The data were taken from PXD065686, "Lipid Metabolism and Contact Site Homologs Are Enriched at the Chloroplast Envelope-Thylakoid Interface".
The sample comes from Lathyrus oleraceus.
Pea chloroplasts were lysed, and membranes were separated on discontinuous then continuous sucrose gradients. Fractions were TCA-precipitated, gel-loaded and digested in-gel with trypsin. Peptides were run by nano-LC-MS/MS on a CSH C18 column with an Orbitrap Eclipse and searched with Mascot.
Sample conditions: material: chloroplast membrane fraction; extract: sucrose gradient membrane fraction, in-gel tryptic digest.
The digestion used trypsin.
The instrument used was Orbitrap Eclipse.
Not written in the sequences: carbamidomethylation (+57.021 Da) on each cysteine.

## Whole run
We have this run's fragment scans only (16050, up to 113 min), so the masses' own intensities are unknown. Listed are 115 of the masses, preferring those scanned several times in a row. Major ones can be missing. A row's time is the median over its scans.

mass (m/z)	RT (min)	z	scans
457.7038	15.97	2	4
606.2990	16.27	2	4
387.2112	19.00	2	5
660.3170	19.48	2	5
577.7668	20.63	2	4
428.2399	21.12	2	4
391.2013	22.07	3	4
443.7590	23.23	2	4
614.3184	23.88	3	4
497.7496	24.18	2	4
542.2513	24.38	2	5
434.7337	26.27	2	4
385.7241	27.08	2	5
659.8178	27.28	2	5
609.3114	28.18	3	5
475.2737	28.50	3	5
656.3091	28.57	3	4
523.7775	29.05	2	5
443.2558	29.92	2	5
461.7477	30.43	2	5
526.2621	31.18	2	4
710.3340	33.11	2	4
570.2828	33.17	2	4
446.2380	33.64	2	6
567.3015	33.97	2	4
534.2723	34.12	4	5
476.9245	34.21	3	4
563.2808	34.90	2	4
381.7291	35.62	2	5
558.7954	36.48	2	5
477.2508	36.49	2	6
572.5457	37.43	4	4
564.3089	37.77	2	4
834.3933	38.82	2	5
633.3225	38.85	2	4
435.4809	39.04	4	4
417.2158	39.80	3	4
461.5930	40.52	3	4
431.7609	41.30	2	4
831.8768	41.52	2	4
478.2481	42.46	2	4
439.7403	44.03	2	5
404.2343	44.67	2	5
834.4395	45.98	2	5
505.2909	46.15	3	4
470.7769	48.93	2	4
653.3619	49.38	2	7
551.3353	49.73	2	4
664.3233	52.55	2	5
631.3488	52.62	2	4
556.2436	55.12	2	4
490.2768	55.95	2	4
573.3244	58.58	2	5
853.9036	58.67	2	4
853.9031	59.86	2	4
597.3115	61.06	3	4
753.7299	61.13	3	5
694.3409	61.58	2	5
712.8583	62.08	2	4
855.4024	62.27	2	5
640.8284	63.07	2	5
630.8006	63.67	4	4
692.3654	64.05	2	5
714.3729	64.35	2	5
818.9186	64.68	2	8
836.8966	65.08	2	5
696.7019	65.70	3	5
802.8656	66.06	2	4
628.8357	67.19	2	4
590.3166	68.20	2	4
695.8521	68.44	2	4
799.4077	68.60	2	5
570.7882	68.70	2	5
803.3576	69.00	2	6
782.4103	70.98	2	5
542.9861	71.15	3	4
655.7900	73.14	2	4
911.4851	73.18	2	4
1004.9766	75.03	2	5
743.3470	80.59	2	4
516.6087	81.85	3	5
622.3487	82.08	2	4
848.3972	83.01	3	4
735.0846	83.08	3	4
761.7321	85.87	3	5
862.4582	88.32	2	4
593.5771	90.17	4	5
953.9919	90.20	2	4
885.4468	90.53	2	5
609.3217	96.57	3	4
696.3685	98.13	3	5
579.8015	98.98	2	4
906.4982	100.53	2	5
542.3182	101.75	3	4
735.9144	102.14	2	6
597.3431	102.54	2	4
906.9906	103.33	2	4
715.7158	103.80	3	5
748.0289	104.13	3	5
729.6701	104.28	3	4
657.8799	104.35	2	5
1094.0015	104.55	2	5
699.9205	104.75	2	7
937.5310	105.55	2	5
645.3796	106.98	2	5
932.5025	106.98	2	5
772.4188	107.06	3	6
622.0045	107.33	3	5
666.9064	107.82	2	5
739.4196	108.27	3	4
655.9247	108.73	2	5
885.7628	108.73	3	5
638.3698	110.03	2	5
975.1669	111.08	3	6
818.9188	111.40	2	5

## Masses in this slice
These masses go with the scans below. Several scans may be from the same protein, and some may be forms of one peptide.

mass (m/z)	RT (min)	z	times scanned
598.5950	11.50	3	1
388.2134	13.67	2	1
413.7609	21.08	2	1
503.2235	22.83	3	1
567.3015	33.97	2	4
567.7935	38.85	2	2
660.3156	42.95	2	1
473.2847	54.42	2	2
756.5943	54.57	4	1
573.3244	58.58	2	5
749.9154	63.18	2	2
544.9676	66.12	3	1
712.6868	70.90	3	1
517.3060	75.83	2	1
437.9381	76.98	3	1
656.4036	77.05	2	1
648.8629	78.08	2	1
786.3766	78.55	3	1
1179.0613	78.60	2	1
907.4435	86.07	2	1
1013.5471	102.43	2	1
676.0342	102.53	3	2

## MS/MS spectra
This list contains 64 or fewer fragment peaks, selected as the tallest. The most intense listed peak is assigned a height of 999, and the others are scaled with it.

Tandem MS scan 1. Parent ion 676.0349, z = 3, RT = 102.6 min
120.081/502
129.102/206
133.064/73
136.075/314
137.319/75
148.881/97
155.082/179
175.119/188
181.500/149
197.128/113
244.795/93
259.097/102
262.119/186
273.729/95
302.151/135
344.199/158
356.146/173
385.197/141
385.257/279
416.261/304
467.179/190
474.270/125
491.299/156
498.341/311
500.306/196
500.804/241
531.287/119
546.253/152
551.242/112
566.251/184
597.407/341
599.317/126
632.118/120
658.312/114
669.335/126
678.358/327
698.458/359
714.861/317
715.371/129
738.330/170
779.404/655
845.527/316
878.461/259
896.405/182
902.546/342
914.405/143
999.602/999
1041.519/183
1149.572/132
Putative peptide: EPEEVATASLPGFTVLPLR
Confidence in the match: firm
Labelled peaks:
120.081/502 immonium F
129.102/206 unassigned
133.064/73 unassigned
136.075/314 unassigned
137.319/75 unassigned
148.881/97 unassigned
155.082/179 internal PG
175.119/188 y1
181.500/149 unassigned
197.128/113 unassigned
244.795/93 unassigned
259.097/102 unassigned
262.119/186 unassigned
273.729/95 unassigned
302.151/135 internal PGF
344.199/158 unassigned
356.146/173 b3
385.197/141 unassigned
385.257/279 y3
416.261/304 unassigned
467.179/190 b4-H2O
474.270/125 unassigned
491.299/156 y9-H2O^2
498.341/311 y4
500.306/196 y9^2
500.804/241 y9^2+i
531.287/119 unassigned
546.253/152 unassigned
551.242/112 unassigned
566.251/184 b5-H2O
597.407/341 y5
599.317/126 unassigned
632.118/120 unassigned
658.312/114 unassigned
669.335/126 unassigned
678.358/327 unassigned
698.458/359 y6
714.861/317 unassigned
715.371/129 unassigned
738.330/170 b7-H2O
779.404/655 unassigned
845.527/316 y7
878.461/259 unassigned
896.405/182 b9-H2O
902.546/342 y8
914.405/143 b9
999.602/999 y9
1041.519/183 unassigned
1149.572/132 unassigned

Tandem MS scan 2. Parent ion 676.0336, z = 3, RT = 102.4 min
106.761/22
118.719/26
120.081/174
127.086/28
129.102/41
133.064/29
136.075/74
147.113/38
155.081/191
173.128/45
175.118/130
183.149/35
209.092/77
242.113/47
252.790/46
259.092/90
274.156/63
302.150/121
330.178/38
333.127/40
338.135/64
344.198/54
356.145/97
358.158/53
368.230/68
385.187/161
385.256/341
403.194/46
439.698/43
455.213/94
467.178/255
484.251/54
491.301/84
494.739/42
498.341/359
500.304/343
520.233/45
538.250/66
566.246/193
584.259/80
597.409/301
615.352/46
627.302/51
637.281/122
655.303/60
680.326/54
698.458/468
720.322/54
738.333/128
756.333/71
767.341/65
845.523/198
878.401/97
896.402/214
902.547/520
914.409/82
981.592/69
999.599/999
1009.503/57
Same precursor as scan 1 and at about the same time. Recurring here: that scan's y3, y4, y5, y6, y7, y8, y9 and y9^2.
Putative peptide: EPEEVATASLPGFTVLPLR
Confidence in the match: firm
Labelled peaks:
106.761/22 unassigned
118.719/26 unassigned
120.081/174 immonium F
127.086/28 internal PG-CO
129.102/41 unassigned
133.064/29 unassigned
136.075/74 unassigned
147.113/38 unassigned
155.081/191 internal PG
173.128/45 unassigned
175.118/130 y1
183.149/35 unassigned
209.092/77 b2-H2O
242.113/47 unassigned
252.790/46 unassigned
259.092/90 internal EE
274.156/63 unassigned
302.150/121 internal PGF
330.178/38 unassigned
333.127/40 unassigned
338.135/64 b3-H2O
344.198/54 unassigned
356.145/97 b3
358.158/53 unassigned
368.230/68 y3-NH3
385.187/161 unassigned
385.256/341 y3
403.194/46 unassigned
439.698/43 unassigned
455.213/94 internal PEEV
467.178/255 b4-H2O
484.251/54 unassigned
491.301/84 y9-H2O^2
494.739/42 unassigned
498.341/359 y4
500.304/343 y9^2
520.233/45 unassigned
538.250/66 unassigned
566.246/193 b5-H2O
584.259/80 b5
597.409/301 y5
615.352/46 internal PGFTVL
627.302/51 a6
637.281/122 b6-H2O
655.303/60 b6
680.326/54 unassigned
698.458/468 y6
720.322/54 unassigned
738.333/128 b7-H2O
756.333/71 b7
767.341/65 unassigned
845.523/198 y7
878.401/97 unassigned
896.402/214 b9-H2O
902.547/520 y8
914.409/82 b9
981.592/69 y9-H2O
999.599/999 y9
1009.503/57 unassigned

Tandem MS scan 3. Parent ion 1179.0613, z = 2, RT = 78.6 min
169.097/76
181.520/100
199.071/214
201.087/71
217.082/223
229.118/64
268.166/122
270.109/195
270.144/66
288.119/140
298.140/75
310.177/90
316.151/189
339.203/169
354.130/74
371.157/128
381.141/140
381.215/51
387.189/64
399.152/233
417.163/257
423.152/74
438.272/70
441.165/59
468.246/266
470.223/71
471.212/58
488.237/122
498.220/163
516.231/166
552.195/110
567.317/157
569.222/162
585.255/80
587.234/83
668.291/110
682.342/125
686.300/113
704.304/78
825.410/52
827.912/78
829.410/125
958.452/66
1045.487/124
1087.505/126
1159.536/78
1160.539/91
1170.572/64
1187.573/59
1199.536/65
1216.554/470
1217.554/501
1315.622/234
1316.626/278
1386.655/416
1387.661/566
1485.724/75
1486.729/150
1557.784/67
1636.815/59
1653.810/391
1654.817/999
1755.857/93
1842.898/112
Putative peptide: EASEVSTPAVAVGNSEFDVSAYK
Confidence in the match: firm
Labelled peaks:
169.097/76 internal PA
181.520/100 unassigned
199.071/214 internal SE-H2O
201.087/71 b2
217.082/223 internal SE
229.118/64 internal EV
268.166/122 internal PAV
270.109/195 b3-H2O
270.144/66 internal TPA
288.119/140 b3
298.140/75 internal SEV-H2O
310.177/90 y2
316.151/189 internal SEV
339.203/169 internal PAVA
354.130/74 unassigned
371.157/128 unassigned
381.141/140 unassigned
381.215/51 y3
387.189/64 internal ASEV
399.152/233 b4-H2O
417.163/257 b4
423.152/74 unassigned
438.272/70 internal PAVAV
441.165/59 unassigned
468.246/266 y4
470.223/71 unassigned
471.212/58 unassigned
488.237/122 a5
498.220/163 b5-H2O
516.231/166 b5
552.195/110 unassigned
567.317/157 y5
569.222/162 unassigned
585.255/80 b6-H2O
587.234/83 unassigned
668.291/110 unassigned
682.342/125 y6
686.300/113 b7-H2O
704.304/78 b7
825.410/52 unassigned
827.912/78 unassigned
829.410/125 y7
958.452/66 y8
1045.487/124 y9
1087.505/126 unassigned
1159.536/78 y10
1160.539/91 y10+i
1170.572/64 unassigned
1187.573/59 unassigned
1199.536/65 unassigned
1216.554/470 y11
1217.554/501 y11+i
1315.622/234 y12
1316.626/278 y12+i
1386.655/416 y13
1387.661/566 y13+i
1485.724/75 y14
1486.729/150 unassigned
1557.784/67 unassigned
1636.815/59 unassigned
1653.810/391 y16
1654.817/999 unassigned
1755.857/93 unassigned
1842.898/112 unassigned

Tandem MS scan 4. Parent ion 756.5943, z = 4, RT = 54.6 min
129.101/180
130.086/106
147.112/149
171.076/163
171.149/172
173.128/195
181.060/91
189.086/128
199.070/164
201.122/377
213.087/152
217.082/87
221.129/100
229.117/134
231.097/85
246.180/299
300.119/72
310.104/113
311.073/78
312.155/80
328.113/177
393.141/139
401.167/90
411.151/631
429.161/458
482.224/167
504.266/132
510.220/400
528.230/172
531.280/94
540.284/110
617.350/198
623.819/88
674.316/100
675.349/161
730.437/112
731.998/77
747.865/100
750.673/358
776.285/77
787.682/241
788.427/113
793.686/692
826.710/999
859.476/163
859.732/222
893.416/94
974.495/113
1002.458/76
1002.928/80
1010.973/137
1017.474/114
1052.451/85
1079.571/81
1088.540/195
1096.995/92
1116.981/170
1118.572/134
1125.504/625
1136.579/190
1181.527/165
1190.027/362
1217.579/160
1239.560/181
Putative peptide: ESETVVEGGDCKEEEKENDEIIEEVK
Confidence in the match: firm
Labelled peaks:
129.101/180 y1-H2O
130.086/106 y1-NH3
147.112/149 y1
171.076/163 unassigned
171.149/172 unassigned
173.128/195 internal TV-CO
181.060/91 unassigned
189.086/128 a2
199.070/164 b2-H2O
201.122/377 internal TV
213.087/152 internal ET-H2O
217.082/87 b2
221.129/100 unassigned
229.117/134 internal VE
231.097/85 internal ET
246.180/299 y2
300.119/72 unassigned
310.104/113 unassigned
311.073/78 unassigned
312.155/80 unassigned
328.113/177 b3-H2O
393.141/139 unassigned
401.167/90 unassigned
411.151/631 unassigned
429.161/458 b4-H2O
482.224/167 unassigned
504.266/132 y4
510.220/400 unassigned
528.230/172 b5-H2O
531.280/94 unassigned
540.284/110 unassigned
617.350/198 y5
623.819/88 unassigned
674.316/100 y16^3
675.349/161 unassigned
730.437/112 y6
731.998/77 unassigned
747.865/100 unassigned
750.673/358 y19^3
776.285/77 unassigned
787.682/241 unassigned
788.427/113 unassigned
793.686/692 y20^3
826.710/999 y21^3
859.476/163 y7
859.732/222 y22^3
893.416/94 y23^3
974.495/113 y8
1002.458/76 y16-NH3^2
1002.928/80 unassigned
1010.973/137 y16^2
1017.474/114 unassigned
1052.451/85 unassigned
1079.571/81 unassigned
1088.540/195 y9
1096.995/92 y18^2
1116.981/170 unassigned
1118.572/134 unassigned
1125.504/625 y19^2
1136.579/190 unassigned
1181.527/165 unassigned
1190.027/362 y20^2
1217.579/160 y10
1239.560/181 y21^2

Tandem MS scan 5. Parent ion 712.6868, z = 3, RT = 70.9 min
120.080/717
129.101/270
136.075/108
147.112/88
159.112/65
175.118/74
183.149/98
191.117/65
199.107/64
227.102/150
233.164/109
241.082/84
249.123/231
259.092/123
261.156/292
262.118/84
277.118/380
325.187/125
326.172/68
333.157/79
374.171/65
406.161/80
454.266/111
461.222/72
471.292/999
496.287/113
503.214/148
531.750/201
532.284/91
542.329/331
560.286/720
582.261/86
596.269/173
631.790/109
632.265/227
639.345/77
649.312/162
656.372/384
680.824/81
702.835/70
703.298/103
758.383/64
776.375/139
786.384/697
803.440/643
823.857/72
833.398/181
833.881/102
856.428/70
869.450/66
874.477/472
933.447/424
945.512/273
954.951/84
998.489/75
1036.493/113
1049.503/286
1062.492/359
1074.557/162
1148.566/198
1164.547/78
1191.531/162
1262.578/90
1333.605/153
Putative peptide: KGQM[Oxidation]VPEFEEAAFNAPLNK
Confidence in the match: firm
Labelled peaks:
120.080/717 immonium F
129.101/270 y1-H2O
136.075/108 unassigned
147.112/88 y1
159.112/65 unassigned
175.118/74 unassigned
183.149/98 unassigned
191.117/65 unassigned
199.107/64 internal PE-CO
227.102/150 internal PE
233.164/109 unassigned
241.082/84 internal EE-H2O
249.123/231 internal EF-CO
259.092/123 internal EE
261.156/292 y2
262.118/84 internal FN
277.118/380 internal EF
325.187/125 internal PLN
326.172/68 internal VPE
333.157/79 internal AFN
374.171/65 internal PEF
406.161/80 internal EFE
454.266/111 y4-NH3
461.222/72 b4
471.292/999 y4
496.287/113 b5-CH4SO
503.214/148 internal PEFE
531.750/201 b9^2
532.284/91 unassigned
542.329/331 y5
560.286/720 b5
582.261/86 unassigned
596.269/173 b10^2
631.790/109 b11^2
632.265/227 unassigned
639.345/77 y6-NH3
649.312/162 unassigned
656.372/384 y6
680.824/81 unassigned
702.835/70 unassigned
703.298/103 unassigned
758.383/64 a7
776.375/139 unassigned
786.384/697 b7
803.440/643 y7
823.857/72 unassigned
833.398/181 unassigned
833.881/102 unassigned
856.428/70 unassigned
869.450/66 b8-CH4SO
874.477/472 y8
933.447/424 b8
945.512/273 y9
954.951/84 unassigned
998.489/75 b9-CH4SO
1036.493/113 unassigned
1049.503/286 unassigned
1062.492/359 b9
1074.557/162 y10
1148.566/198 unassigned
1164.547/78 unassigned
1191.531/162 b10
1262.578/90 b11
1333.605/153 b12

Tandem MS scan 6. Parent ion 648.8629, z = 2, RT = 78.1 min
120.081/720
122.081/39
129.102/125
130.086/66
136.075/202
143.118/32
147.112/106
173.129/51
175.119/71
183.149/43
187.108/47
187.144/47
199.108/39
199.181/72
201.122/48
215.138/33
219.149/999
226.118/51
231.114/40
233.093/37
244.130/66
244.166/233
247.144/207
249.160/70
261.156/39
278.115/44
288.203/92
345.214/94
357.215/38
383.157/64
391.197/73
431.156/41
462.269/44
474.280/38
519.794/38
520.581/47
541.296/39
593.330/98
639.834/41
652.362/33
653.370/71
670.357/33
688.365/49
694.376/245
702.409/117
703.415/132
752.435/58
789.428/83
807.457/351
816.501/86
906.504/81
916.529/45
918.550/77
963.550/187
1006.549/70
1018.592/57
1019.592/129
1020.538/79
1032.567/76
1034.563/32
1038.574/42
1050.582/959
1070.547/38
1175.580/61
Putative peptide: FVSGVLTTFTPK
Confidence in the match: firm
Labelled peaks:
120.081/720 immonium F
122.081/39 unassigned
129.102/125 y1-H2O
130.086/66 y1-NH3
136.075/202 unassigned
143.118/32 unassigned
147.112/106 y1
173.129/51 unassigned
175.119/71 unassigned
183.149/43 unassigned
187.108/47 internal VS
187.144/47 internal LT-CO
199.108/39 internal TP
199.181/72 unassigned
201.122/48 unassigned
215.138/33 internal LT
219.149/999 a2
226.118/51 internal VSG-H2O
231.114/40 unassigned
233.093/37 unassigned
244.130/66 internal VSG
244.166/233 y2
247.144/207 b2
249.160/70 unassigned
261.156/39 unassigned
278.115/44 unassigned
288.203/92 unassigned
345.214/94 y3
357.215/38 internal SGVL
383.157/64 unassigned
391.197/73 b4
431.156/41 unassigned
462.269/44 unassigned
474.280/38 unassigned
519.794/38 unassigned
520.581/47 unassigned
541.296/39 unassigned
593.330/98 y5
639.834/41 unassigned
652.362/33 unassigned
653.370/71 unassigned
670.357/33 unassigned
688.365/49 unassigned
694.376/245 y6
702.409/117 unassigned
703.415/132 unassigned
752.435/58 unassigned
789.428/83 unassigned
807.457/351 y7
816.501/86 unassigned
906.504/81 unassigned
916.529/45 unassigned
918.550/77 unassigned
963.550/187 y9
1006.549/70 unassigned
1018.592/57 unassigned
1019.592/129 unassigned
1020.538/79 unassigned
1032.567/76 y10-H2O
1034.563/32 unassigned
1038.574/42 unassigned
1050.582/959 y10
1070.547/38 unassigned
1175.580/61 unassigned

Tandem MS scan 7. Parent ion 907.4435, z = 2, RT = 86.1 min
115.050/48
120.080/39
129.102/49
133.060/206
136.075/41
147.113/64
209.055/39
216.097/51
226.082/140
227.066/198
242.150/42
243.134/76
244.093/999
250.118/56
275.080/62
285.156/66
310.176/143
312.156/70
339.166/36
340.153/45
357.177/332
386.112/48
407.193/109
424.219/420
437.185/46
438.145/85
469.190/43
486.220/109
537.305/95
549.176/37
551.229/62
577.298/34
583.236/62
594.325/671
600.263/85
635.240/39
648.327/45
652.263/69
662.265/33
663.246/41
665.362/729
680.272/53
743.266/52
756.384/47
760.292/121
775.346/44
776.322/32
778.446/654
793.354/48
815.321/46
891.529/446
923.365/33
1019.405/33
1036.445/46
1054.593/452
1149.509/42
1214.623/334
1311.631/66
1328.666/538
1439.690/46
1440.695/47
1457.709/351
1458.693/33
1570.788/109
Putative peptide: DQLENCYLLAGINYK
Confidence in the match: firm
Labelled peaks:
115.050/48 unassigned
120.080/39 unassigned
129.102/49 y1-H2O
133.060/206 unassigned
136.075/41 immonium Y
147.113/64 y1
209.055/39 unassigned
216.097/51 a2
226.082/140 b2-H2O
227.066/198 b2-NH3
242.150/42 internal QL
243.134/76 internal LE
244.093/999 b2
250.118/56 unassigned
275.080/62 internal NC
285.156/66 internal GIN
310.176/143 y2
312.156/70 unassigned
339.166/36 b3-H2O
340.153/45 b3-NH3
357.177/332 b3
386.112/48 unassigned
407.193/109 y3-NH3
424.219/420 y3
437.185/46 internal CYL
438.145/85 internal NCY
469.190/43 b4-NH3
486.220/109 b4
537.305/95 y4
549.176/37 unassigned
551.229/62 internal NCYL
577.298/34 y5-NH3
583.236/62 b5-NH3
594.325/671 y5
600.263/85 b5
635.240/39 unassigned
648.327/45 unassigned
652.263/69 unassigned
662.265/33 unassigned
663.246/41 unassigned
665.362/729 y6
680.272/53 unassigned
743.266/52 b6-NH3
756.384/47 unassigned
760.292/121 b6
775.346/44 unassigned
776.322/32 unassigned
778.446/654 y7
793.354/48 unassigned
815.321/46 unassigned
891.529/446 y8
923.365/33 b7
1019.405/33 b8-NH3
1036.445/46 b8
1054.593/452 y9
1149.509/42 unassigned
1214.623/334 y10
1311.631/66 y11-NH3
1328.666/538 y11
1439.690/46 y12-H2O
1440.695/47 y12-NH3
1457.709/351 y12
1458.693/33 unassigned
1570.788/109 y13

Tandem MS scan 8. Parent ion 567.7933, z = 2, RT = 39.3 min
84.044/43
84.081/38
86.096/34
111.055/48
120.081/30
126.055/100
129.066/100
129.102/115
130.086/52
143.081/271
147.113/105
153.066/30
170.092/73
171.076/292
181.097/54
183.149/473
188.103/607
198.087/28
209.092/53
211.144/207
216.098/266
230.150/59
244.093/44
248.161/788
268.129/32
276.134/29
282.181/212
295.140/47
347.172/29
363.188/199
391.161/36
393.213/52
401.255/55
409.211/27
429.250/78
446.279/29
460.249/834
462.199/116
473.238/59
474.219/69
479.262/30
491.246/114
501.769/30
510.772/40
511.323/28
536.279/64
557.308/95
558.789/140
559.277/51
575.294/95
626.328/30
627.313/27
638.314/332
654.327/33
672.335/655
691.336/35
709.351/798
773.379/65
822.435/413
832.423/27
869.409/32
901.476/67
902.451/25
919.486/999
Putative peptide: NTPLAFQN[Deamidated]TK
Confidence in the match: firm
Labelled peaks:
84.044/43 immonium Q-NH3
84.081/38 immonium K-NH3
86.096/34 immonium L/I
111.055/48 unassigned
120.081/30 immonium F
126.055/100 unassigned
129.066/100 unassigned
129.102/115 y1-H2O
130.086/52 y1-NH3
143.081/271 unassigned
147.113/105 y1
153.066/30 unassigned
170.092/73 unassigned
171.076/292 unassigned
181.097/54 unassigned
183.149/473 internal PL-CO
188.103/607 a2
198.087/28 b2-H2O
209.092/53 unassigned
211.144/207 internal PL
216.098/266 b2
230.150/59 y2-H2O
244.093/44 internal QN[Deamidated]
248.161/788 y2
268.129/32 unassigned
276.134/29 internal FQ
282.181/212 internal PLA
295.140/47 b3-H2O
347.172/29 internal AFQ
363.188/199 y3
391.161/36 internal FQN[Deamidated]
393.213/52 unassigned
401.255/55 unassigned
409.211/27 b4-NH3
429.250/78 internal PLAF
446.279/29 unassigned
460.249/834 y8^2
462.199/116 internal AFQN[Deamidated]
473.238/59 y4-H2O
474.219/69 y4-NH3
479.262/30 b5-H2O
491.246/114 y4
501.769/30 y9-H2O^2
510.772/40 y9^2
511.323/28 unassigned
536.279/64 unassigned
557.308/95 internal PLAFQ
558.789/140 precursor-H2O^2
559.277/51 precursor-NH3^2
575.294/95 unassigned
626.328/30 b6-H2O
627.313/27 b6-NH3
638.314/332 y5
654.327/33 unassigned
672.335/655 internal PLAFQN[Deamidated]
691.336/35 y6-H2O
709.351/798 y6
773.379/65 unassigned
822.435/413 y7
832.423/27 unassigned
869.409/32 b8-H2O
901.476/67 y8-H2O
902.451/25 unassigned
919.486/999 y8

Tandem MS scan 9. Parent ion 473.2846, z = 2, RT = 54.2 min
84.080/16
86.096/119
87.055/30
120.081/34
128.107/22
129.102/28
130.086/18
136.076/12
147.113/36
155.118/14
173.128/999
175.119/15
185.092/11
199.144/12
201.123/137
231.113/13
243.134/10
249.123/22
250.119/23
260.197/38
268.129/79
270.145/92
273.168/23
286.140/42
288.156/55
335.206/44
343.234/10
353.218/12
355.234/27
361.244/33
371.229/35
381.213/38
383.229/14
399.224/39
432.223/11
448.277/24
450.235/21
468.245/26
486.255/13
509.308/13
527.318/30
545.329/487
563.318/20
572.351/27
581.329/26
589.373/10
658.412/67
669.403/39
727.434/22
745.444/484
Putative peptide: SLSLPSTIK
Confidence in the match: firm
Labelled peaks:
84.080/16 immonium K-NH3
86.096/119 immonium L/I
87.055/30 unassigned
120.081/34 unassigned
128.107/22 unassigned
129.102/28 y1-H2O
130.086/18 y1-NH3
136.076/12 unassigned
147.113/36 y1
155.118/14 unassigned
173.128/999 a2
175.119/15 unassigned
185.092/11 internal PS
199.144/12 unassigned
201.123/137 b2
231.113/13 unassigned
243.134/10 unassigned
249.123/22 unassigned
250.119/23 unassigned
260.197/38 y2
268.129/79 internal PST-H2O
270.145/92 b3-H2O
273.168/23 y5^2
286.140/42 internal PST
288.156/55 b3
335.206/44 unassigned
343.234/10 y3-H2O
353.218/12 unassigned
355.234/27 unassigned
361.244/33 y3
371.229/35 unassigned
381.213/38 unassigned
383.229/14 b4-H2O
399.224/39 internal LPST
432.223/11 unassigned
448.277/24 y4
450.235/21 unassigned
468.245/26 unassigned
486.255/13 unassigned
509.308/13 unassigned
527.318/30 y5-H2O
545.329/487 y5
563.318/20 unassigned
572.351/27 unassigned
581.329/26 unassigned
589.373/10 unassigned
658.412/67 y6
669.403/39 unassigned
727.434/22 y7-H2O
745.444/484 y7

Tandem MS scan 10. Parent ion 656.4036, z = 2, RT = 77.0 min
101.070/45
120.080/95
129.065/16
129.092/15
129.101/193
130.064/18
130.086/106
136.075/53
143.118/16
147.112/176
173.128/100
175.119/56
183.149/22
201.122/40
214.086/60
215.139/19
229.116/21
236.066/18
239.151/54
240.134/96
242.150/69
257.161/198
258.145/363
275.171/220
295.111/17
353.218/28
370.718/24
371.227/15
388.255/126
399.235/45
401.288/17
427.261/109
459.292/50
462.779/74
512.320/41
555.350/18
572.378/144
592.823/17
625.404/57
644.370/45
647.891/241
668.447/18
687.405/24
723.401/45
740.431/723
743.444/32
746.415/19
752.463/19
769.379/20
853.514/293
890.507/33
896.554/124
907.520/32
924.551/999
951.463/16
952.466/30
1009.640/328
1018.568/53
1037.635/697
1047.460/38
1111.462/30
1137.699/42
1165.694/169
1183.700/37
Putative peptide: RLELIDLAIQK
Confidence in the match: firm
Labelled peaks:
101.070/45 immonium Q
120.080/95 unassigned
129.065/16 unassigned
129.092/15 unassigned
129.101/193 y1-H2O
130.064/18 unassigned
130.086/106 y1-NH3
136.075/53 unassigned
143.118/16 unassigned
147.112/176 y1
173.128/100 unassigned
175.119/56 unassigned
183.149/22 unassigned
201.122/40 unassigned
214.086/60 unassigned
215.139/19 unassigned
229.116/21 unassigned
236.066/18 unassigned
239.151/54 unassigned
240.134/96 unassigned
242.150/69 internal IQ
257.161/198 y2-H2O
258.145/363 y2-NH3
275.171/220 y2
295.111/17 unassigned
353.218/28 unassigned
370.718/24 b6^2
371.227/15 y3-NH3
388.255/126 y3
399.235/45 b3
401.288/17 unassigned
427.261/109 b7^2
459.292/50 y4
462.779/74 b8^2
512.320/41 b4
555.350/18 y5-NH3
572.378/144 y5
592.823/17 unassigned
625.404/57 b5
644.370/45 unassigned
647.891/241 precursor-NH3^2
668.447/18 unassigned
687.405/24 y6
723.401/45 b6-NH3
740.431/723 b6
743.444/32 unassigned
746.415/19 unassigned
752.463/19 unassigned
769.379/20 unassigned
853.514/293 b7
890.507/33 unassigned
896.554/124 a8
907.520/32 b8-NH3
924.551/999 b8
951.463/16 unassigned
952.466/30 unassigned
1009.640/328 a9
1018.568/53 unassigned
1037.635/697 b9
1047.460/38 unassigned
1111.462/30 unassigned
1137.699/42 a10
1165.694/169 b10
1183.700/37 unassigned
Looks chimeric with: FM[Oxidation]QFVAGDLIR, 2+, precursor 656.84. Ions: 175.12 (y1); 295.11 (b2); 401.29 (y3); 644.37 (y6); 743.44 (y7); 890.51 (y8); 1018.57 (y9)

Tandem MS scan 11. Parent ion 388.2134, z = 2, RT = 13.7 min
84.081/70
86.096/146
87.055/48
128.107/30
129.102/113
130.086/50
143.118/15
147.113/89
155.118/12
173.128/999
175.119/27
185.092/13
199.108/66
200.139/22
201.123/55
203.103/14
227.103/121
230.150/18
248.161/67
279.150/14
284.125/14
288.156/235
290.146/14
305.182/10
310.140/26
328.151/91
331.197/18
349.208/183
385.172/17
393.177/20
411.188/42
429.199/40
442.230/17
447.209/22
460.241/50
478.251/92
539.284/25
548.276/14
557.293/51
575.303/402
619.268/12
Putative peptide: SLPETTK
Confidence in the match: firm
Labelled peaks:
84.081/70 immonium K-NH3
86.096/146 immonium L/I
87.055/48 unassigned
128.107/30 unassigned
129.102/113 y1-H2O
130.086/50 y1-NH3
143.118/15 unassigned
147.113/89 y1
155.118/12 unassigned
173.128/999 a2
175.119/27 unassigned
185.092/13 internal TT-H2O
199.108/66 internal PE-CO
200.139/22 unassigned
201.123/55 b2
203.103/14 internal TT
227.103/121 internal PE
230.150/18 y2-H2O
248.161/67 y2
279.150/14 y5-H2O^2
284.125/14 unassigned
288.156/235 y5^2
290.146/14 unassigned
305.182/10 unassigned
310.140/26 internal PET-H2O
328.151/91 internal PET
331.197/18 y3-H2O
349.208/183 y3
385.172/17 unassigned
393.177/20 unassigned
411.188/42 unassigned
429.199/40 internal PETT
442.230/17 unassigned
447.209/22 unassigned
460.241/50 y4-H2O
478.251/92 y4
539.284/25 unassigned
548.276/14 unassigned
557.293/51 y5-H2O
575.303/402 y5
619.268/12 unassigned

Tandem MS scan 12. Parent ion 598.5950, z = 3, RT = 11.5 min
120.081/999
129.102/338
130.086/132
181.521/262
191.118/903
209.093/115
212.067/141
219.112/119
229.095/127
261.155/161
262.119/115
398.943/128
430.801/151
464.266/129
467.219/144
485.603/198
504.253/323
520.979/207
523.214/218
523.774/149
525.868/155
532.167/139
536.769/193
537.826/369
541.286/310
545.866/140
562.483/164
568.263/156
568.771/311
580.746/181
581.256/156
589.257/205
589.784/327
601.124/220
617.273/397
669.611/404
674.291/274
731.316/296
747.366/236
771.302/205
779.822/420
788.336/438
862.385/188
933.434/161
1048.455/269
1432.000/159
Putative peptide: AFNNNGQDADDKENNK
Confidence in the match: firm
Labelled peaks:
120.081/999 immonium F
129.102/338 y1-H2O
130.086/132 y1-NH3
181.521/262 unassigned
191.118/903 a2
209.093/115 unassigned
212.067/141 unassigned
219.112/119 b2
229.095/127 internal NN
261.155/161 y2
262.119/115 internal FN
398.943/128 unassigned
430.801/151 unassigned
464.266/129 unassigned
467.219/144 y8^2
485.603/198 unassigned
504.253/323 unassigned
520.979/207 unassigned
523.214/218 unassigned
523.774/149 unassigned
525.868/155 unassigned
532.167/139 unassigned
536.769/193 unassigned
537.826/369 unassigned
541.286/310 unassigned
545.866/140 unassigned
562.483/164 unassigned
568.263/156 unassigned
568.771/311 unassigned
580.746/181 unassigned
581.256/156 unassigned
589.257/205 unassigned
589.784/327 unassigned
601.124/220 unassigned
617.273/397 y11^2
669.611/404 unassigned
674.291/274 y12^2
731.316/296 y13^2
747.366/236 y6
771.302/205 unassigned
779.822/420 y14-NH3^2
788.336/438 y14^2
862.385/188 y7
933.434/161 y8
1048.455/269 y9
1432.000/159 unassigned

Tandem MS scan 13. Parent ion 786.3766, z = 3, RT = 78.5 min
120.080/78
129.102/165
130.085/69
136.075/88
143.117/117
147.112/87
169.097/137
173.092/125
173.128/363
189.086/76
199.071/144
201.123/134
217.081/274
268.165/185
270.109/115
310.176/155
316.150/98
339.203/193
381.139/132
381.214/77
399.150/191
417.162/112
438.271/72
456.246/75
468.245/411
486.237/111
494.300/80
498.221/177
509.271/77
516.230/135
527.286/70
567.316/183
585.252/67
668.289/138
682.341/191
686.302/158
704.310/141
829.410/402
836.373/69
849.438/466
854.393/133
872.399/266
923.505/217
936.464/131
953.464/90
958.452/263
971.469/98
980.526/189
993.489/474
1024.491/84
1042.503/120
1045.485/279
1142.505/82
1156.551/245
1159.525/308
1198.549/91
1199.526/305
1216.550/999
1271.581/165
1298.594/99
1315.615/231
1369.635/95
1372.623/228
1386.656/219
The same neutral mass as scan 3, in a different charge state and at about the same time. Recurring here: scan 3's y6, y7, y8, y9, y10, y11, y12 and y13.
Putative peptide: EASEVSTPAVAVGNSEFDVSAYK
Confidence in the match: firm
Labelled peaks:
120.080/78 immonium F
129.102/165 y1-H2O
130.085/69 y1-NH3
136.075/88 immonium Y
143.117/117 unassigned
147.112/87 y1
169.097/137 internal PA
173.092/125 a2
173.128/363 unassigned
189.086/76 internal ST
199.071/144 internal SE-H2O
201.123/134 unassigned
217.081/274 internal SE
268.165/185 internal PAV
270.109/115 b3-H2O
310.176/155 y2
316.150/98 internal SEV
339.203/193 internal PAVA
381.139/132 unassigned
381.214/77 y3
399.150/191 b4-H2O
417.162/112 b4
438.271/72 internal PAVAV
456.246/75 unassigned
468.245/411 y4
486.237/111 unassigned
494.300/80 unassigned
498.221/177 b5-H2O
509.271/77 unassigned
516.230/135 b5
527.286/70 unassigned
567.316/183 y5
585.252/67 b6-H2O
668.289/138 unassigned
682.341/191 y6
686.302/158 b7-H2O
704.310/141 b7
829.410/402 y7
836.373/69 unassigned
849.438/466 unassigned
854.393/133 b9-H2O
872.399/266 b9
923.505/217 unassigned
936.464/131 unassigned
953.464/90 b10-H2O
958.452/263 y8
971.469/98 b10
980.526/189 unassigned
993.489/474 unassigned
1024.491/84 b11-H2O
1042.503/120 b11
1045.485/279 y9
1142.505/82 y10-NH3
1156.551/245 unassigned
1159.525/308 y10
1198.549/91 y11-H2O
1199.526/305 y11-NH3
1216.550/999 y11
1271.581/165 unassigned
1298.594/99 y12-NH3
1315.615/231 y12
1369.635/95 y13-NH3
1372.623/228 unassigned
1386.656/219 y13

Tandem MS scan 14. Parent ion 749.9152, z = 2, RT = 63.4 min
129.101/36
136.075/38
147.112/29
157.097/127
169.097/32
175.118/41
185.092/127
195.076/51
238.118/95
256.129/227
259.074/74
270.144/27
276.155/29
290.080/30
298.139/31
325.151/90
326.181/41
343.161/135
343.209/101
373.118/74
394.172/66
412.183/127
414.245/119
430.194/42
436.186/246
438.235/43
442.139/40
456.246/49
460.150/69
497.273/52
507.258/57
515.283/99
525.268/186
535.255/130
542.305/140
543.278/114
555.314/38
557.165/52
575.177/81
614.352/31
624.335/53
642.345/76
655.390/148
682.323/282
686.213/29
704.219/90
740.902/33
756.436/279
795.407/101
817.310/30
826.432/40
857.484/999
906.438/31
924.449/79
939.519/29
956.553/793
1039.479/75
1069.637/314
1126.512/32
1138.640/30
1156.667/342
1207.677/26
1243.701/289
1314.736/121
Putative peptide: SPASSLVTTIQAPAR
Confidence in the match: firm
Labelled peaks:
129.101/36 unassigned
136.075/38 unassigned
147.112/29 unassigned
157.097/127 a2
169.097/32 internal PA
175.118/41 y1
185.092/127 b2
195.076/51 unassigned
238.118/95 b3-H2O
256.129/227 b3
259.074/74 unassigned
270.144/27 unassigned
276.155/29 unassigned
290.080/30 unassigned
298.139/31 unassigned
325.151/90 b4-H2O
326.181/41 y3-NH3
343.161/135 b4
343.209/101 y3
373.118/74 unassigned
394.172/66 unassigned
412.183/127 b5-H2O
414.245/119 y4
430.194/42 b5
436.186/246 unassigned
438.235/43 unassigned
442.139/40 unassigned
456.246/49 internal PASSL
460.150/69 unassigned
497.273/52 unassigned
507.258/57 unassigned
515.283/99 a6
525.268/186 b6-H2O
535.255/130 unassigned
542.305/140 y5
543.278/114 b6
555.314/38 internal PASSLV
557.165/52 unassigned
575.177/81 unassigned
614.352/31 a7
624.335/53 b7-H2O
642.345/76 b7
655.390/148 y6
682.323/282 unassigned
686.213/29 unassigned
704.219/90 unassigned
740.902/33 unassigned
756.436/279 y7
795.407/101 unassigned
817.310/30 unassigned
826.432/40 b9-H2O
857.484/999 y8
906.438/31 unassigned
924.449/79 unassigned
939.519/29 b10-H2O
956.553/793 y9
1039.479/75 unassigned
1069.637/314 y10
1126.512/32 unassigned
1138.640/30 unassigned
1156.667/342 y11
1207.677/26 unassigned
1243.701/289 y12
1314.736/121 y13

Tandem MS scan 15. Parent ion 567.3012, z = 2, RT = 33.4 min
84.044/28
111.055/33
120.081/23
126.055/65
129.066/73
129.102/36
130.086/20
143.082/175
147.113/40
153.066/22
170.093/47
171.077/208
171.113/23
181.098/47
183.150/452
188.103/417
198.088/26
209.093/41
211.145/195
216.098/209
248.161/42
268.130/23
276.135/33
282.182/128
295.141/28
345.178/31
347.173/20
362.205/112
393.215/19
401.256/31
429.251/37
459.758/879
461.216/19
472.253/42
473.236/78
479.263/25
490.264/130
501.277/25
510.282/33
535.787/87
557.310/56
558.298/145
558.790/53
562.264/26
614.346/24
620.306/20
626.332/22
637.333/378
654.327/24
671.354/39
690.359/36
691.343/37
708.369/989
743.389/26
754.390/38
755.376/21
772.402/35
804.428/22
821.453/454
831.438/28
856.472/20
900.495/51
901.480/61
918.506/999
Compared with scan 8, the neutral mass is about 0.98 Da lighter. The peaks in common include scan 8's b2, y1 and y2. Shifted by that mass: that scan's y3 to 362.21, y4 to 490.26, y5 to 637.33, y6 to 708.37, y7 to 821.45.
Putative peptide: NTPLAFQNTK
Confidence in the match: firm
Labelled peaks:
84.044/28 immonium Q-NH3
111.055/33 unassigned
120.081/23 immonium F
126.055/65 unassigned
129.066/73 unassigned
129.102/36 y1-H2O
130.086/20 y1-NH3
143.082/175 unassigned
147.113/40 y1
153.066/22 unassigned
170.093/47 unassigned
171.077/208 unassigned
171.113/23 unassigned
181.098/47 unassigned
183.150/452 internal PL-CO
188.103/417 a2
198.088/26 b2-H2O
209.093/41 unassigned
211.145/195 internal PL
216.098/209 b2
248.161/42 y2
268.130/23 unassigned
276.135/33 internal FQ
282.182/128 internal PLA
295.141/28 b3-H2O
345.178/31 y3-NH3
347.173/20 internal AFQ
362.205/112 y3
393.215/19 unassigned
401.256/31 unassigned
429.251/37 internal PLAF
459.758/879 y8^2
461.216/19 internal AFQN
472.253/42 y4-H2O
473.236/78 y4-NH3
479.263/25 b5-H2O
490.264/130 y4
501.277/25 y9-H2O^2
510.282/33 y9^2
535.787/87 unassigned
557.310/56 internal PLAFQ
558.298/145 precursor-H2O^2
558.790/53 precursor-NH3^2
562.264/26 unassigned
614.346/24 unassigned
620.306/20 y5-NH3
626.332/22 b6-H2O
637.333/378 y5
654.327/24 unassigned
671.354/39 internal PLAFQN
690.359/36 y6-H2O
691.343/37 y6-NH3
708.369/989 y6
743.389/26 unassigned
754.390/38 b7-H2O
755.376/21 b7-NH3
772.402/35 b7
804.428/22 y7-NH3
821.453/454 y7
831.438/28 unassigned
856.472/20 unassigned
900.495/51 y8-H2O
901.480/61 y8-NH3
918.506/999 y8

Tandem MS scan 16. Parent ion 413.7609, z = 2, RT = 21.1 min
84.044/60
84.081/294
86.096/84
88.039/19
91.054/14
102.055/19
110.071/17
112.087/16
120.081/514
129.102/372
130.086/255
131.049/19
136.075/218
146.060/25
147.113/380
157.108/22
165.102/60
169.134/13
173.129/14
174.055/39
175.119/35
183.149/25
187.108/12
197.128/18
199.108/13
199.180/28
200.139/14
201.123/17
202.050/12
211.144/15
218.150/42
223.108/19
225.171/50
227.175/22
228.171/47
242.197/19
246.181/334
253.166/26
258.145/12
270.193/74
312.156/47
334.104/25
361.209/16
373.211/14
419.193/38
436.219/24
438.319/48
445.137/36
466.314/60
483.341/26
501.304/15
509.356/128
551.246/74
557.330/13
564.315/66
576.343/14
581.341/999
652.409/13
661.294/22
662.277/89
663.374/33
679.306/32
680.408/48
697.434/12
Putative peptide: RLPVDVK
Confidence in the match: firm
Labelled peaks:
84.044/60 unassigned
84.081/294 immonium K-NH3
86.096/84 immonium L/I
88.039/19 immonium D
91.054/14 unassigned
102.055/19 unassigned
110.071/17 unassigned
112.087/16 immonium R-NH3
120.081/514 unassigned
129.102/372 y1-H2O
130.086/255 y1-NH3
131.049/19 unassigned
136.075/218 unassigned
146.060/25 unassigned
147.113/380 y1
157.108/22 unassigned
165.102/60 unassigned
169.134/13 internal PV-CO
173.129/14 unassigned
174.055/39 unassigned
175.119/35 unassigned
183.149/25 internal LP-CO
187.108/12 unassigned
197.128/18 internal PV
199.108/13 unassigned
199.180/28 unassigned
200.139/14 unassigned
201.123/17 unassigned
202.050/12 unassigned
211.144/15 internal LP
218.150/42 unassigned
223.108/19 unassigned
225.171/50 unassigned
227.175/22 unassigned
228.171/47 y2-H2O
242.197/19 a2
246.181/334 y2
253.166/26 b2-NH3
258.145/12 unassigned
270.193/74 b2
312.156/47 internal PVD
334.104/25 unassigned
361.209/16 y3
373.211/14 unassigned
419.193/38 unassigned
436.219/24 unassigned
438.319/48 a4
445.137/36 unassigned
466.314/60 b4
483.341/26 unassigned
501.304/15 unassigned
509.356/128 unassigned
551.246/74 unassigned
557.330/13 y5
564.315/66 b5-NH3
576.343/14 unassigned
581.341/999 b5
652.409/13 y6-H2O
661.294/22 unassigned
662.277/89 unassigned
663.374/33 unassigned
679.306/32 unassigned
680.408/48 b6
697.434/12 unassigned

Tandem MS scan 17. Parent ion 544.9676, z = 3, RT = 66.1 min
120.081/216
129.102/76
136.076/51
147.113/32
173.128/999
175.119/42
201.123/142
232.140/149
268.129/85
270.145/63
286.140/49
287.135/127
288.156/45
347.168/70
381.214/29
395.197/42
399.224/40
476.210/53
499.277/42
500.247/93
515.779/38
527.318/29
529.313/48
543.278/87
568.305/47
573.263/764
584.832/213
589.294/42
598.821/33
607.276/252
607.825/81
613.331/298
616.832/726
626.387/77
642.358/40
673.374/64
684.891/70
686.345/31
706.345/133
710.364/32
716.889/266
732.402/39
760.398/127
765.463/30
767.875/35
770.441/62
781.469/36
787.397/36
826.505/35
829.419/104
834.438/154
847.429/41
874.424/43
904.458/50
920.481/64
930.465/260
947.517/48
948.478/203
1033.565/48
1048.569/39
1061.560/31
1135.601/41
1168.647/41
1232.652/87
Compared with scan 9, the neutral mass is about 687.33 Da heavier. Recurring here: that scan's b2, b3 and y1. Shifted by that mass, divided by the ion's charge: scan 9's y2 to 947.52 (y8 here), y3 to 1048.57 (y9 here), y4 to 1135.60 (y10 here), y5 to 1232.65 (y11 here), y5^2 to 616.83 (y11^2 here).
Putative peptide: SLSLPSTIKVPDM[Oxidation]TK
Confidence in the match: firm
Labelled peaks:
120.081/216 unassigned
129.102/76 y1-H2O
136.076/51 unassigned
147.113/32 y1
173.128/999 a2
175.119/42 unassigned
201.123/142 b2
232.140/149 unassigned
268.129/85 internal PST-H2O
270.145/63 b3-H2O
286.140/49 internal PST
287.135/127 unassigned
288.156/45 b3
347.168/70 unassigned
381.214/29 unassigned
395.197/42 y3
399.224/40 internal LPST
476.210/53 unassigned
499.277/42 unassigned
500.247/93 unassigned
515.779/38 y9-H2O^2
527.318/29 internal PSTIK
529.313/48 unassigned
543.278/87 y5-CH4SO
568.305/47 y10^2
573.263/764 unassigned
584.832/213 y11-CH4SO^2
589.294/42 unassigned
598.821/33 unassigned
607.276/252 y5
607.825/81 y11-H2O^2
613.331/298 unassigned
616.832/726 y11^2
626.387/77 internal PSTIKV
642.358/40 unassigned
673.374/64 y12^2
684.891/70 y13-CH4SO^2
686.345/31 unassigned
706.345/133 y6
710.364/32 unassigned
716.889/266 y13^2
732.402/39 unassigned
760.398/127 unassigned
765.463/30 unassigned
767.875/35 unassigned
770.441/62 y7-CH4SO
781.469/36 unassigned
787.397/36 unassigned
826.505/35 unassigned
829.419/104 unassigned
834.438/154 y7
847.429/41 unassigned
874.424/43 unassigned
904.458/50 unassigned
920.481/64 unassigned
930.465/260 unassigned
947.517/48 y8
948.478/203 unassigned
1033.565/48 unassigned
1048.569/39 y9
1061.560/31 unassigned
1135.601/41 y10
1168.647/41 unassigned
1232.652/87 y11
Looks chimeric with: RVDELFSTIPEDGR, 3+, precursor 545.28. Ions: 175.12 (y1); 232.14 (y2); 347.17 (y3); 476.21 (y4); 500.25 (b4); 573.26 (y5); 613.33 (b5); 686.35 (y6); 760.40 (b6); 787.40 (y7); 847.43 (b7); 874.42 (y8); 948.48 (b8); 1061.56 (b9)

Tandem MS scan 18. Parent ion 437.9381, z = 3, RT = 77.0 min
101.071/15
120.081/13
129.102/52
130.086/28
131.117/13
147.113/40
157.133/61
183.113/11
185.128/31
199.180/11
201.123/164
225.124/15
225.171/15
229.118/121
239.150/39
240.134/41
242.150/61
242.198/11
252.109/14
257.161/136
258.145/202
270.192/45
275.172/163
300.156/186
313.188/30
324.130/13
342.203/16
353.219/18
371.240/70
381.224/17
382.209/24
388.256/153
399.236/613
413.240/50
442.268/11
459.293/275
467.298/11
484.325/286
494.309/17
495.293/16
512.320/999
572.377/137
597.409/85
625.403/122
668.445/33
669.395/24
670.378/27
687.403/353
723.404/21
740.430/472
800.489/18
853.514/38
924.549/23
Same neutral mass as scan 10, in a different charge state and at about the same time. The peaks in common include scan 10's b7, b8, y1, y2, y3, y4, y5 and y6.
Putative peptide: RLELIDLAIQK
Confidence in the match: firm
Labelled peaks:
101.071/15 immonium Q
120.081/13 unassigned
129.102/52 y1-H2O
130.086/28 y1-NH3
131.117/13 unassigned
147.113/40 y1
157.133/61 internal LA-CO
183.113/11 unassigned
185.128/31 internal LA
199.180/11 unassigned
201.123/164 internal ID-CO
225.124/15 unassigned
225.171/15 unassigned
229.118/121 internal ID
239.150/39 unassigned
240.134/41 unassigned
242.150/61 internal IQ
242.198/11 a2
252.109/14 unassigned
257.161/136 y2-H2O
258.145/202 y2-NH3
270.192/45 b2
275.172/163 y2
300.156/186 internal DLA
313.188/30 internal AIQ
324.130/13 unassigned
342.203/16 internal LID
353.219/18 unassigned
371.240/70 a3
381.224/17 b3-H2O
382.209/24 b3-NH3
388.256/153 y3
399.236/613 b3
413.240/50 internal IDLA
442.268/11 y4-NH3
459.293/275 y4
467.298/11 unassigned
484.325/286 a4
494.309/17 b4-H2O
495.293/16 b4-NH3
512.320/999 b4
572.377/137 y5
597.409/85 a5
625.403/122 b5
668.445/33 unassigned
669.395/24 y6-H2O
670.378/27 y6-NH3
687.403/353 y6
723.404/21 b6-NH3
740.430/472 b6
800.489/18 y7
853.514/38 b7
924.549/23 b8

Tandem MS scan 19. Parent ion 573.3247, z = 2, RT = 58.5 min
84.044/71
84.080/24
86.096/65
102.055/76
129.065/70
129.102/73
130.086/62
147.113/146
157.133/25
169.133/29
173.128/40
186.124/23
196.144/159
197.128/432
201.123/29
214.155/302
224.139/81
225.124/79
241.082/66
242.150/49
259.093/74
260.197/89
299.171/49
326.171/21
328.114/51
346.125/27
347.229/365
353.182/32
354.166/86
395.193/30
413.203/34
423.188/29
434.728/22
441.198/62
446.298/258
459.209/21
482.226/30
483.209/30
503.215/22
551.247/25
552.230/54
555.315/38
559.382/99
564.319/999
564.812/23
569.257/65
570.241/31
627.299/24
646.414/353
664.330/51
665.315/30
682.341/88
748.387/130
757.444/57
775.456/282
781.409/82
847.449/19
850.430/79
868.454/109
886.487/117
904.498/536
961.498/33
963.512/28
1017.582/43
Putative peptide: QIEESIVSLK
Confidence in the match: firm
Labelled peaks:
84.044/71 immonium E-H2O
84.080/24 immonium K-NH3
86.096/65 immonium L/I
102.055/76 immonium E
129.065/70 unassigned
129.102/73 y1-H2O
130.086/62 y1-NH3
147.113/146 y1
157.133/25 unassigned
169.133/29 unassigned
173.128/40 internal SI-CO
186.124/23 unassigned
196.144/159 unassigned
197.128/432 unassigned
201.123/29 internal SI
214.155/302 a2
224.139/81 b2-H2O
225.124/79 b2-NH3
241.082/66 internal EE-H2O
242.150/49 b2
259.093/74 internal EE
260.197/89 y2
299.171/49 unassigned
326.171/21 unassigned
328.114/51 internal EES-H2O
346.125/27 internal EES
347.229/365 y3
353.182/32 b3-H2O
354.166/86 b3-NH3
395.193/30 unassigned
413.203/34 unassigned
423.188/29 unassigned
434.728/22 unassigned
441.198/62 unassigned
446.298/258 y4
459.209/21 internal IEES
482.226/30 b4-H2O
483.209/30 b4-NH3
503.215/22 unassigned
551.247/25 unassigned
552.230/54 unassigned
555.315/38 unassigned
559.382/99 y5
564.319/999 precursor-H2O^2
564.812/23 precursor-NH3^2
569.257/65 b5-H2O
570.241/31 b5-NH3
627.299/24 unassigned
646.414/353 y6
664.330/51 unassigned
665.315/30 unassigned
682.341/88 b6-H2O
748.387/130 unassigned
757.444/57 y7-H2O
775.456/282 y7
781.409/82 b7-H2O
847.449/19 unassigned
850.430/79 unassigned
868.454/109 unassigned
886.487/117 y8-H2O
904.498/536 y8
961.498/33 unassigned
963.512/28 unassigned
1017.582/43 y9

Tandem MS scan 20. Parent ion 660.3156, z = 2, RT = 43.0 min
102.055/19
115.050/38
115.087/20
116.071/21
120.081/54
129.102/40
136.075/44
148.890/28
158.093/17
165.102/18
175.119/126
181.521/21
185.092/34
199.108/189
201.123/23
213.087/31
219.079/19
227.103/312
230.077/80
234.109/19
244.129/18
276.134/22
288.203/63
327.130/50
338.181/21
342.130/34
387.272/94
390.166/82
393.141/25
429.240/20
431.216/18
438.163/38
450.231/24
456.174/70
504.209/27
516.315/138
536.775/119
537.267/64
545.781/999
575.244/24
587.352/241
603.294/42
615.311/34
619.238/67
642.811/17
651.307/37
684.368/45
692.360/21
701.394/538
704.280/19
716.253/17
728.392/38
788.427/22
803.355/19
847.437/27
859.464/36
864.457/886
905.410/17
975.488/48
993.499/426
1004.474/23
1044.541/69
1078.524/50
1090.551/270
Putative peptide: GGDPEYNAEVLR
Confidence in the match: firm
Labelled peaks:
102.055/19 immonium E
115.050/38 b2
115.087/20 unassigned
116.071/21 unassigned
120.081/54 unassigned
129.102/40 unassigned
136.075/44 immonium Y
148.890/28 unassigned
158.093/17 y1-NH3
165.102/18 unassigned
175.119/126 y1
181.521/21 unassigned
185.092/34 internal DP-CO
199.108/189 internal PE-CO
201.123/23 unassigned
213.087/31 internal DP
219.079/19 unassigned
227.103/312 internal PE
230.077/80 b3
234.109/19 unassigned
244.129/18 unassigned
276.134/22 unassigned
288.203/63 y2
327.130/50 b4
338.181/21 unassigned
342.130/34 internal DPE
387.272/94 y3
390.166/82 internal PEY
393.141/25 unassigned
429.240/20 unassigned
431.216/18 unassigned
438.163/38 b5-H2O
450.231/24 unassigned
456.174/70 b5
504.209/27 internal PEYN
516.315/138 y4
536.775/119 y9-H2O^2
537.267/64 y9-NH3^2
545.781/999 y9^2
575.244/24 internal PEYNA
587.352/241 y5
603.294/42 y10^2
615.311/34 unassigned
619.238/67 b6
642.811/17 unassigned
651.307/37 precursor-H2O^2
684.368/45 y6-NH3
692.360/21 unassigned
701.394/538 y6
704.280/19 unassigned
716.253/17 b7-NH3
728.392/38 unassigned
788.427/22 unassigned
803.355/19 unassigned
847.437/27 y7-NH3
859.464/36 unassigned
864.457/886 y7
905.410/17 unassigned
975.488/48 y8-H2O
993.499/426 y8
1004.474/23 unassigned
1044.541/69 unassigned
1078.524/50 unassigned
1090.551/270 y9

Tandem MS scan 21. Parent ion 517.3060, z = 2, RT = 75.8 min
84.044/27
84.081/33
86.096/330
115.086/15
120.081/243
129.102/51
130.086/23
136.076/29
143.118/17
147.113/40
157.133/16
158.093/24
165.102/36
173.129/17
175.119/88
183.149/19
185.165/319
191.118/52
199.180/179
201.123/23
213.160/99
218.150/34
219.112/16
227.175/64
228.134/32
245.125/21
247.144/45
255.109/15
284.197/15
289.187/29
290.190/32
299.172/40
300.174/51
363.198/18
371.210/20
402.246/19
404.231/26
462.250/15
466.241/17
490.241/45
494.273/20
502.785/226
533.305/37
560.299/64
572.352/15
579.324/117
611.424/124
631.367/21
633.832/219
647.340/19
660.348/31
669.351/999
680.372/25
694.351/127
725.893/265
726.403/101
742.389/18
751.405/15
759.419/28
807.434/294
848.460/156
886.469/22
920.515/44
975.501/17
Putative peptide: LLLDLQYR
Confidence in the match: firm
Labelled peaks:
84.044/27 immonium Q-NH3
84.081/33 unassigned
86.096/330 immonium L/I
115.086/15 unassigned
120.081/243 unassigned
129.102/51 unassigned
130.086/23 unassigned
136.076/29 immonium Y
143.118/17 unassigned
147.113/40 unassigned
157.133/16 unassigned
158.093/24 y1-NH3
165.102/36 unassigned
173.129/17 unassigned
175.119/88 y1
183.149/19 unassigned
185.165/319 unassigned
191.118/52 unassigned
199.180/179 a2
201.123/23 unassigned
213.160/99 unassigned
218.150/34 unassigned
219.112/16 unassigned
227.175/64 b2
228.134/32 unassigned
245.125/21 unassigned
247.144/45 unassigned
255.109/15 unassigned
284.197/15 unassigned
289.187/29 unassigned
290.190/32 unassigned
299.172/40 unassigned
300.174/51 unassigned
363.198/18 unassigned
371.210/20 unassigned
402.246/19 unassigned
404.231/26 unassigned
462.250/15 unassigned
466.241/17 y3
490.241/45 unassigned
494.273/20 unassigned
502.785/226 unassigned
533.305/37 unassigned
560.299/64 unassigned
572.352/15 unassigned
579.324/117 y4
611.424/124 unassigned
631.367/21 unassigned
633.832/219 unassigned
647.340/19 unassigned
660.348/31 unassigned
669.351/999 unassigned
680.372/25 unassigned
694.351/127 y5
725.893/265 unassigned
726.403/101 unassigned
742.389/18 unassigned
751.405/15 unassigned
759.419/28 unassigned
807.434/294 y6
848.460/156 unassigned
886.469/22 unassigned
920.515/44 y7
975.501/17 unassigned
Looks chimeric with: VLAFDRPAFGLTSR, 3+, precursor 517.29. Ions: 213.16 (b2); 284.20 (b3); 363.20 (y3); 533.31 (y5); 680.37 (y6); 751.41 (y7); 848.46 (y8)

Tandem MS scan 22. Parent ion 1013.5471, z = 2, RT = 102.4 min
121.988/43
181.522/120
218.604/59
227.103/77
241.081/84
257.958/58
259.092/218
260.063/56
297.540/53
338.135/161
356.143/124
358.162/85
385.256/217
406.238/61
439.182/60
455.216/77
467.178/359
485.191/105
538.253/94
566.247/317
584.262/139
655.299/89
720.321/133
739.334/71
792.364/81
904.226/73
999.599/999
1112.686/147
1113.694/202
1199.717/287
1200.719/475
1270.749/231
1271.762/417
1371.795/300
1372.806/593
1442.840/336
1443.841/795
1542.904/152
The same neutral mass as scan 2, in a different charge state and at about the same time. Shared peaks include that scan's b3, b5, b6, y3 and y9.
Putative peptide: EPEEVATASLPGFTVLPLR
Confidence in the match: firm
Labelled peaks:
121.988/43 unassigned
181.522/120 unassigned
218.604/59 unassigned
227.103/77 b2
241.081/84 internal EE-H2O
257.958/58 unassigned
259.092/218 internal EE
260.063/56 unassigned
297.540/53 unassigned
338.135/161 b3-H2O
356.143/124 b3
358.162/85 internal EEV
385.256/217 y3
406.238/61 unassigned
439.182/60 unassigned
455.216/77 internal PEEV
467.178/359 b4-H2O
485.191/105 b4
538.253/94 unassigned
566.247/317 b5-H2O
584.262/139 b5
655.299/89 b6
720.321/133 unassigned
739.334/71 unassigned
792.364/81 unassigned
904.226/73 unassigned
999.599/999 y9
1112.686/147 y10
1113.694/202 y10+i
1199.717/287 y11
1200.719/475 unassigned
1270.749/231 y12
1271.762/417 unassigned
1371.795/300 y13
1372.806/593 unassigned
1442.840/336 y14
1443.841/795 unassigned
1542.904/152 unassigned

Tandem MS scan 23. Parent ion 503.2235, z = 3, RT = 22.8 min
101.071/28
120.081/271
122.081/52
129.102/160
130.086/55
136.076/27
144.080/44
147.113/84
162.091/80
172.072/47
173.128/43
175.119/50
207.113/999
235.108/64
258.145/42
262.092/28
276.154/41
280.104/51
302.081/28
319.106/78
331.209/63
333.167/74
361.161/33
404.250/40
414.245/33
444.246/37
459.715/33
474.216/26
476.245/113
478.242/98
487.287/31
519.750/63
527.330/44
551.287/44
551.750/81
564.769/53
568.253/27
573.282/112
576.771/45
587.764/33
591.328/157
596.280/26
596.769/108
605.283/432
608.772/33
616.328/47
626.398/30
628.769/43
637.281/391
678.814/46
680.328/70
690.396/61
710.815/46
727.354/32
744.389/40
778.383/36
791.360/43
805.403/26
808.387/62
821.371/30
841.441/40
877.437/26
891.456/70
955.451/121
Putative peptide: SFGNM[Oxidation]FQEM[Oxidation]KEK
Confidence in the match: firm
Labelled peaks:
101.071/28 immonium Q
120.081/271 immonium F
122.081/52 unassigned
129.102/160 y1-H2O
130.086/55 y1-NH3
136.076/27 unassigned
144.080/44 unassigned
147.113/84 y1
162.091/80 unassigned
172.072/47 internal GN
173.128/43 unassigned
175.119/50 unassigned
207.113/999 a2
235.108/64 b2
258.145/42 y2-H2O
262.092/28 unassigned
276.154/41 y2
280.104/51 unassigned
302.081/28 unassigned
319.106/78 internal GNM[Oxidation]
331.209/63 unassigned
333.167/74 unassigned
361.161/33 unassigned
404.250/40 y3
414.245/33 unassigned
444.246/37 unassigned
459.715/33 unassigned
474.216/26 y11^3
476.245/113 unassigned
478.242/98 unassigned
487.287/31 y4-CH4SO
519.750/63 y8-CH4SO^2
527.330/44 unassigned
551.287/44 y4
551.750/81 y8^2
564.769/53 unassigned
568.253/27 unassigned
573.282/112 unassigned
576.771/45 y9-CH4SO^2
587.764/33 unassigned
591.328/157 unassigned
596.280/26 unassigned
596.769/108 unassigned
605.283/432 y10-CH4SO^2
608.772/33 y9^2
616.328/47 y5-CH4SO
626.398/30 unassigned
628.769/43 y10-NH3^2
637.281/391 y10^2
678.814/46 y11-CH4SO^2
680.328/70 y5
690.396/61 unassigned
710.815/46 y11^2
727.354/32 unassigned
744.389/40 y6-CH4SO
778.383/36 unassigned
791.360/43 y6-NH3
805.403/26 unassigned
808.387/62 y6
821.371/30 unassigned
841.441/40 unassigned
877.437/26 unassigned
891.456/70 y7-CH4SO
955.451/121 y7

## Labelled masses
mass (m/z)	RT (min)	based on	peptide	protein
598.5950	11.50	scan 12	AFNNNGQDADDKENNK	Uncharacterized protein (A0A9D4WRB0)
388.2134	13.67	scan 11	SLPETTK	Large ribosomal subunit protein uL10c (A0A9D4X4R9)
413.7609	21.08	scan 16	RLPVDVK	Sodium/metabolite cotransporter bass5 (A0A9D5BAI1)
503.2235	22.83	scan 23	SFGNM[Oxidation]FQEM[Oxidation]KEK	Uncharacterized protein (A0A9D4WRB0)
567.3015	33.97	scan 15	NTPLAFQNTK	PSBO
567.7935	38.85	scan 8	NTPLAFQN[Deamidated]TK	PSBO
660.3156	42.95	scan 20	GGDPEYNAEVLR	anthranilate phosphoribosyltransferase (A0A9D4WSN1)
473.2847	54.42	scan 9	SLSLPSTIK	Uncharacterized protein (A0A9D4WRB0)
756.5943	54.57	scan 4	ESETVVEGGDCKEEEKENDEIIEEVK	Uncharacterized protein (A0A9D4WRB0)
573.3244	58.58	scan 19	QIEESIVSLK	Major facilitator superfamily (MFS) profile domain-containing protein (A0A9D4VW02)
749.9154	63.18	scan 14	SPASSLVTTIQAPAR	Large ribosomal subunit protein uL10c (A0A9D4X4R9)
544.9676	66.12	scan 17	SLSLPSTIKVPDM[Oxidation]TK	Uncharacterized protein (A0A9D4WRB0)
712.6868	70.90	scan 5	KGQM[Oxidation]VPEFEEAAFNAPLNK	Peptidyl-prolyl cis-trans isomerase (A0A9D4Y626)
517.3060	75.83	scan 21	LLLDLQYR	Peptidyl-prolyl cis-trans isomerase (A0A9D4Y626)
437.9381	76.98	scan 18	RLELIDLAIQK	Uncharacterized protein (A0A9D4WRB0)
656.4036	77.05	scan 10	RLELIDLAIQK	Uncharacterized protein (A0A9D4WRB0)
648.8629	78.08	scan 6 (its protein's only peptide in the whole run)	FVSGVLTTFTPK	Thioredoxin-like protein AAED1, chloroplastic (A0A9D4XWK8) (rests on one peptide)
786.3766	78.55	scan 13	EASEVSTPAVAVGNSEFDVSAYK	Urease accessory protein UreH-like transmembrane domain-containing protein (A0A9D5A014)
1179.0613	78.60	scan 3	EASEVSTPAVAVGNSEFDVSAYK	Urease accessory protein UreH-like transmembrane domain-containing protein (A0A9D5A014)
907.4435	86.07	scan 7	DQLENCYLLAGINYK	Large ribosomal subunit protein uL10c (A0A9D4X4R9)
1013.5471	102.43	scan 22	EPEEVATASLPGFTVLPLR	Peptidyl-prolyl cis-trans isomerase (A0A9D4Y626)
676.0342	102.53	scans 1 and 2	EPEEVATASLPGFTVLPLR	Peptidyl-prolyl cis-trans isomerase (A0A9D4Y626)

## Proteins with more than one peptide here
- Scans 1, 2, 5, 21 and 22: 3 peptides of Peptidyl-prolyl cis-trans isomerase (KIW84_020582, A0A9D4Y626). These scans cover residues 123-130, 161-179 and 231-249 of its 314 residues.
- Scans 4, 9, 10, 12, 17, 18 and 23: 6 peptides of Uncharacterized protein (KIW84_052904, A0A9D4WRB0). These scans cover residues 6-16, 75-100 and 144-186 of its 195 residues.
- Scans 7, 11 and 14: 3 peptides of Large ribosomal subunit protein uL10c (KIW84_040229, A0A9D4X4R9). These scans cover residues 69-83, 96-102 and 199-213 of its 235 residues.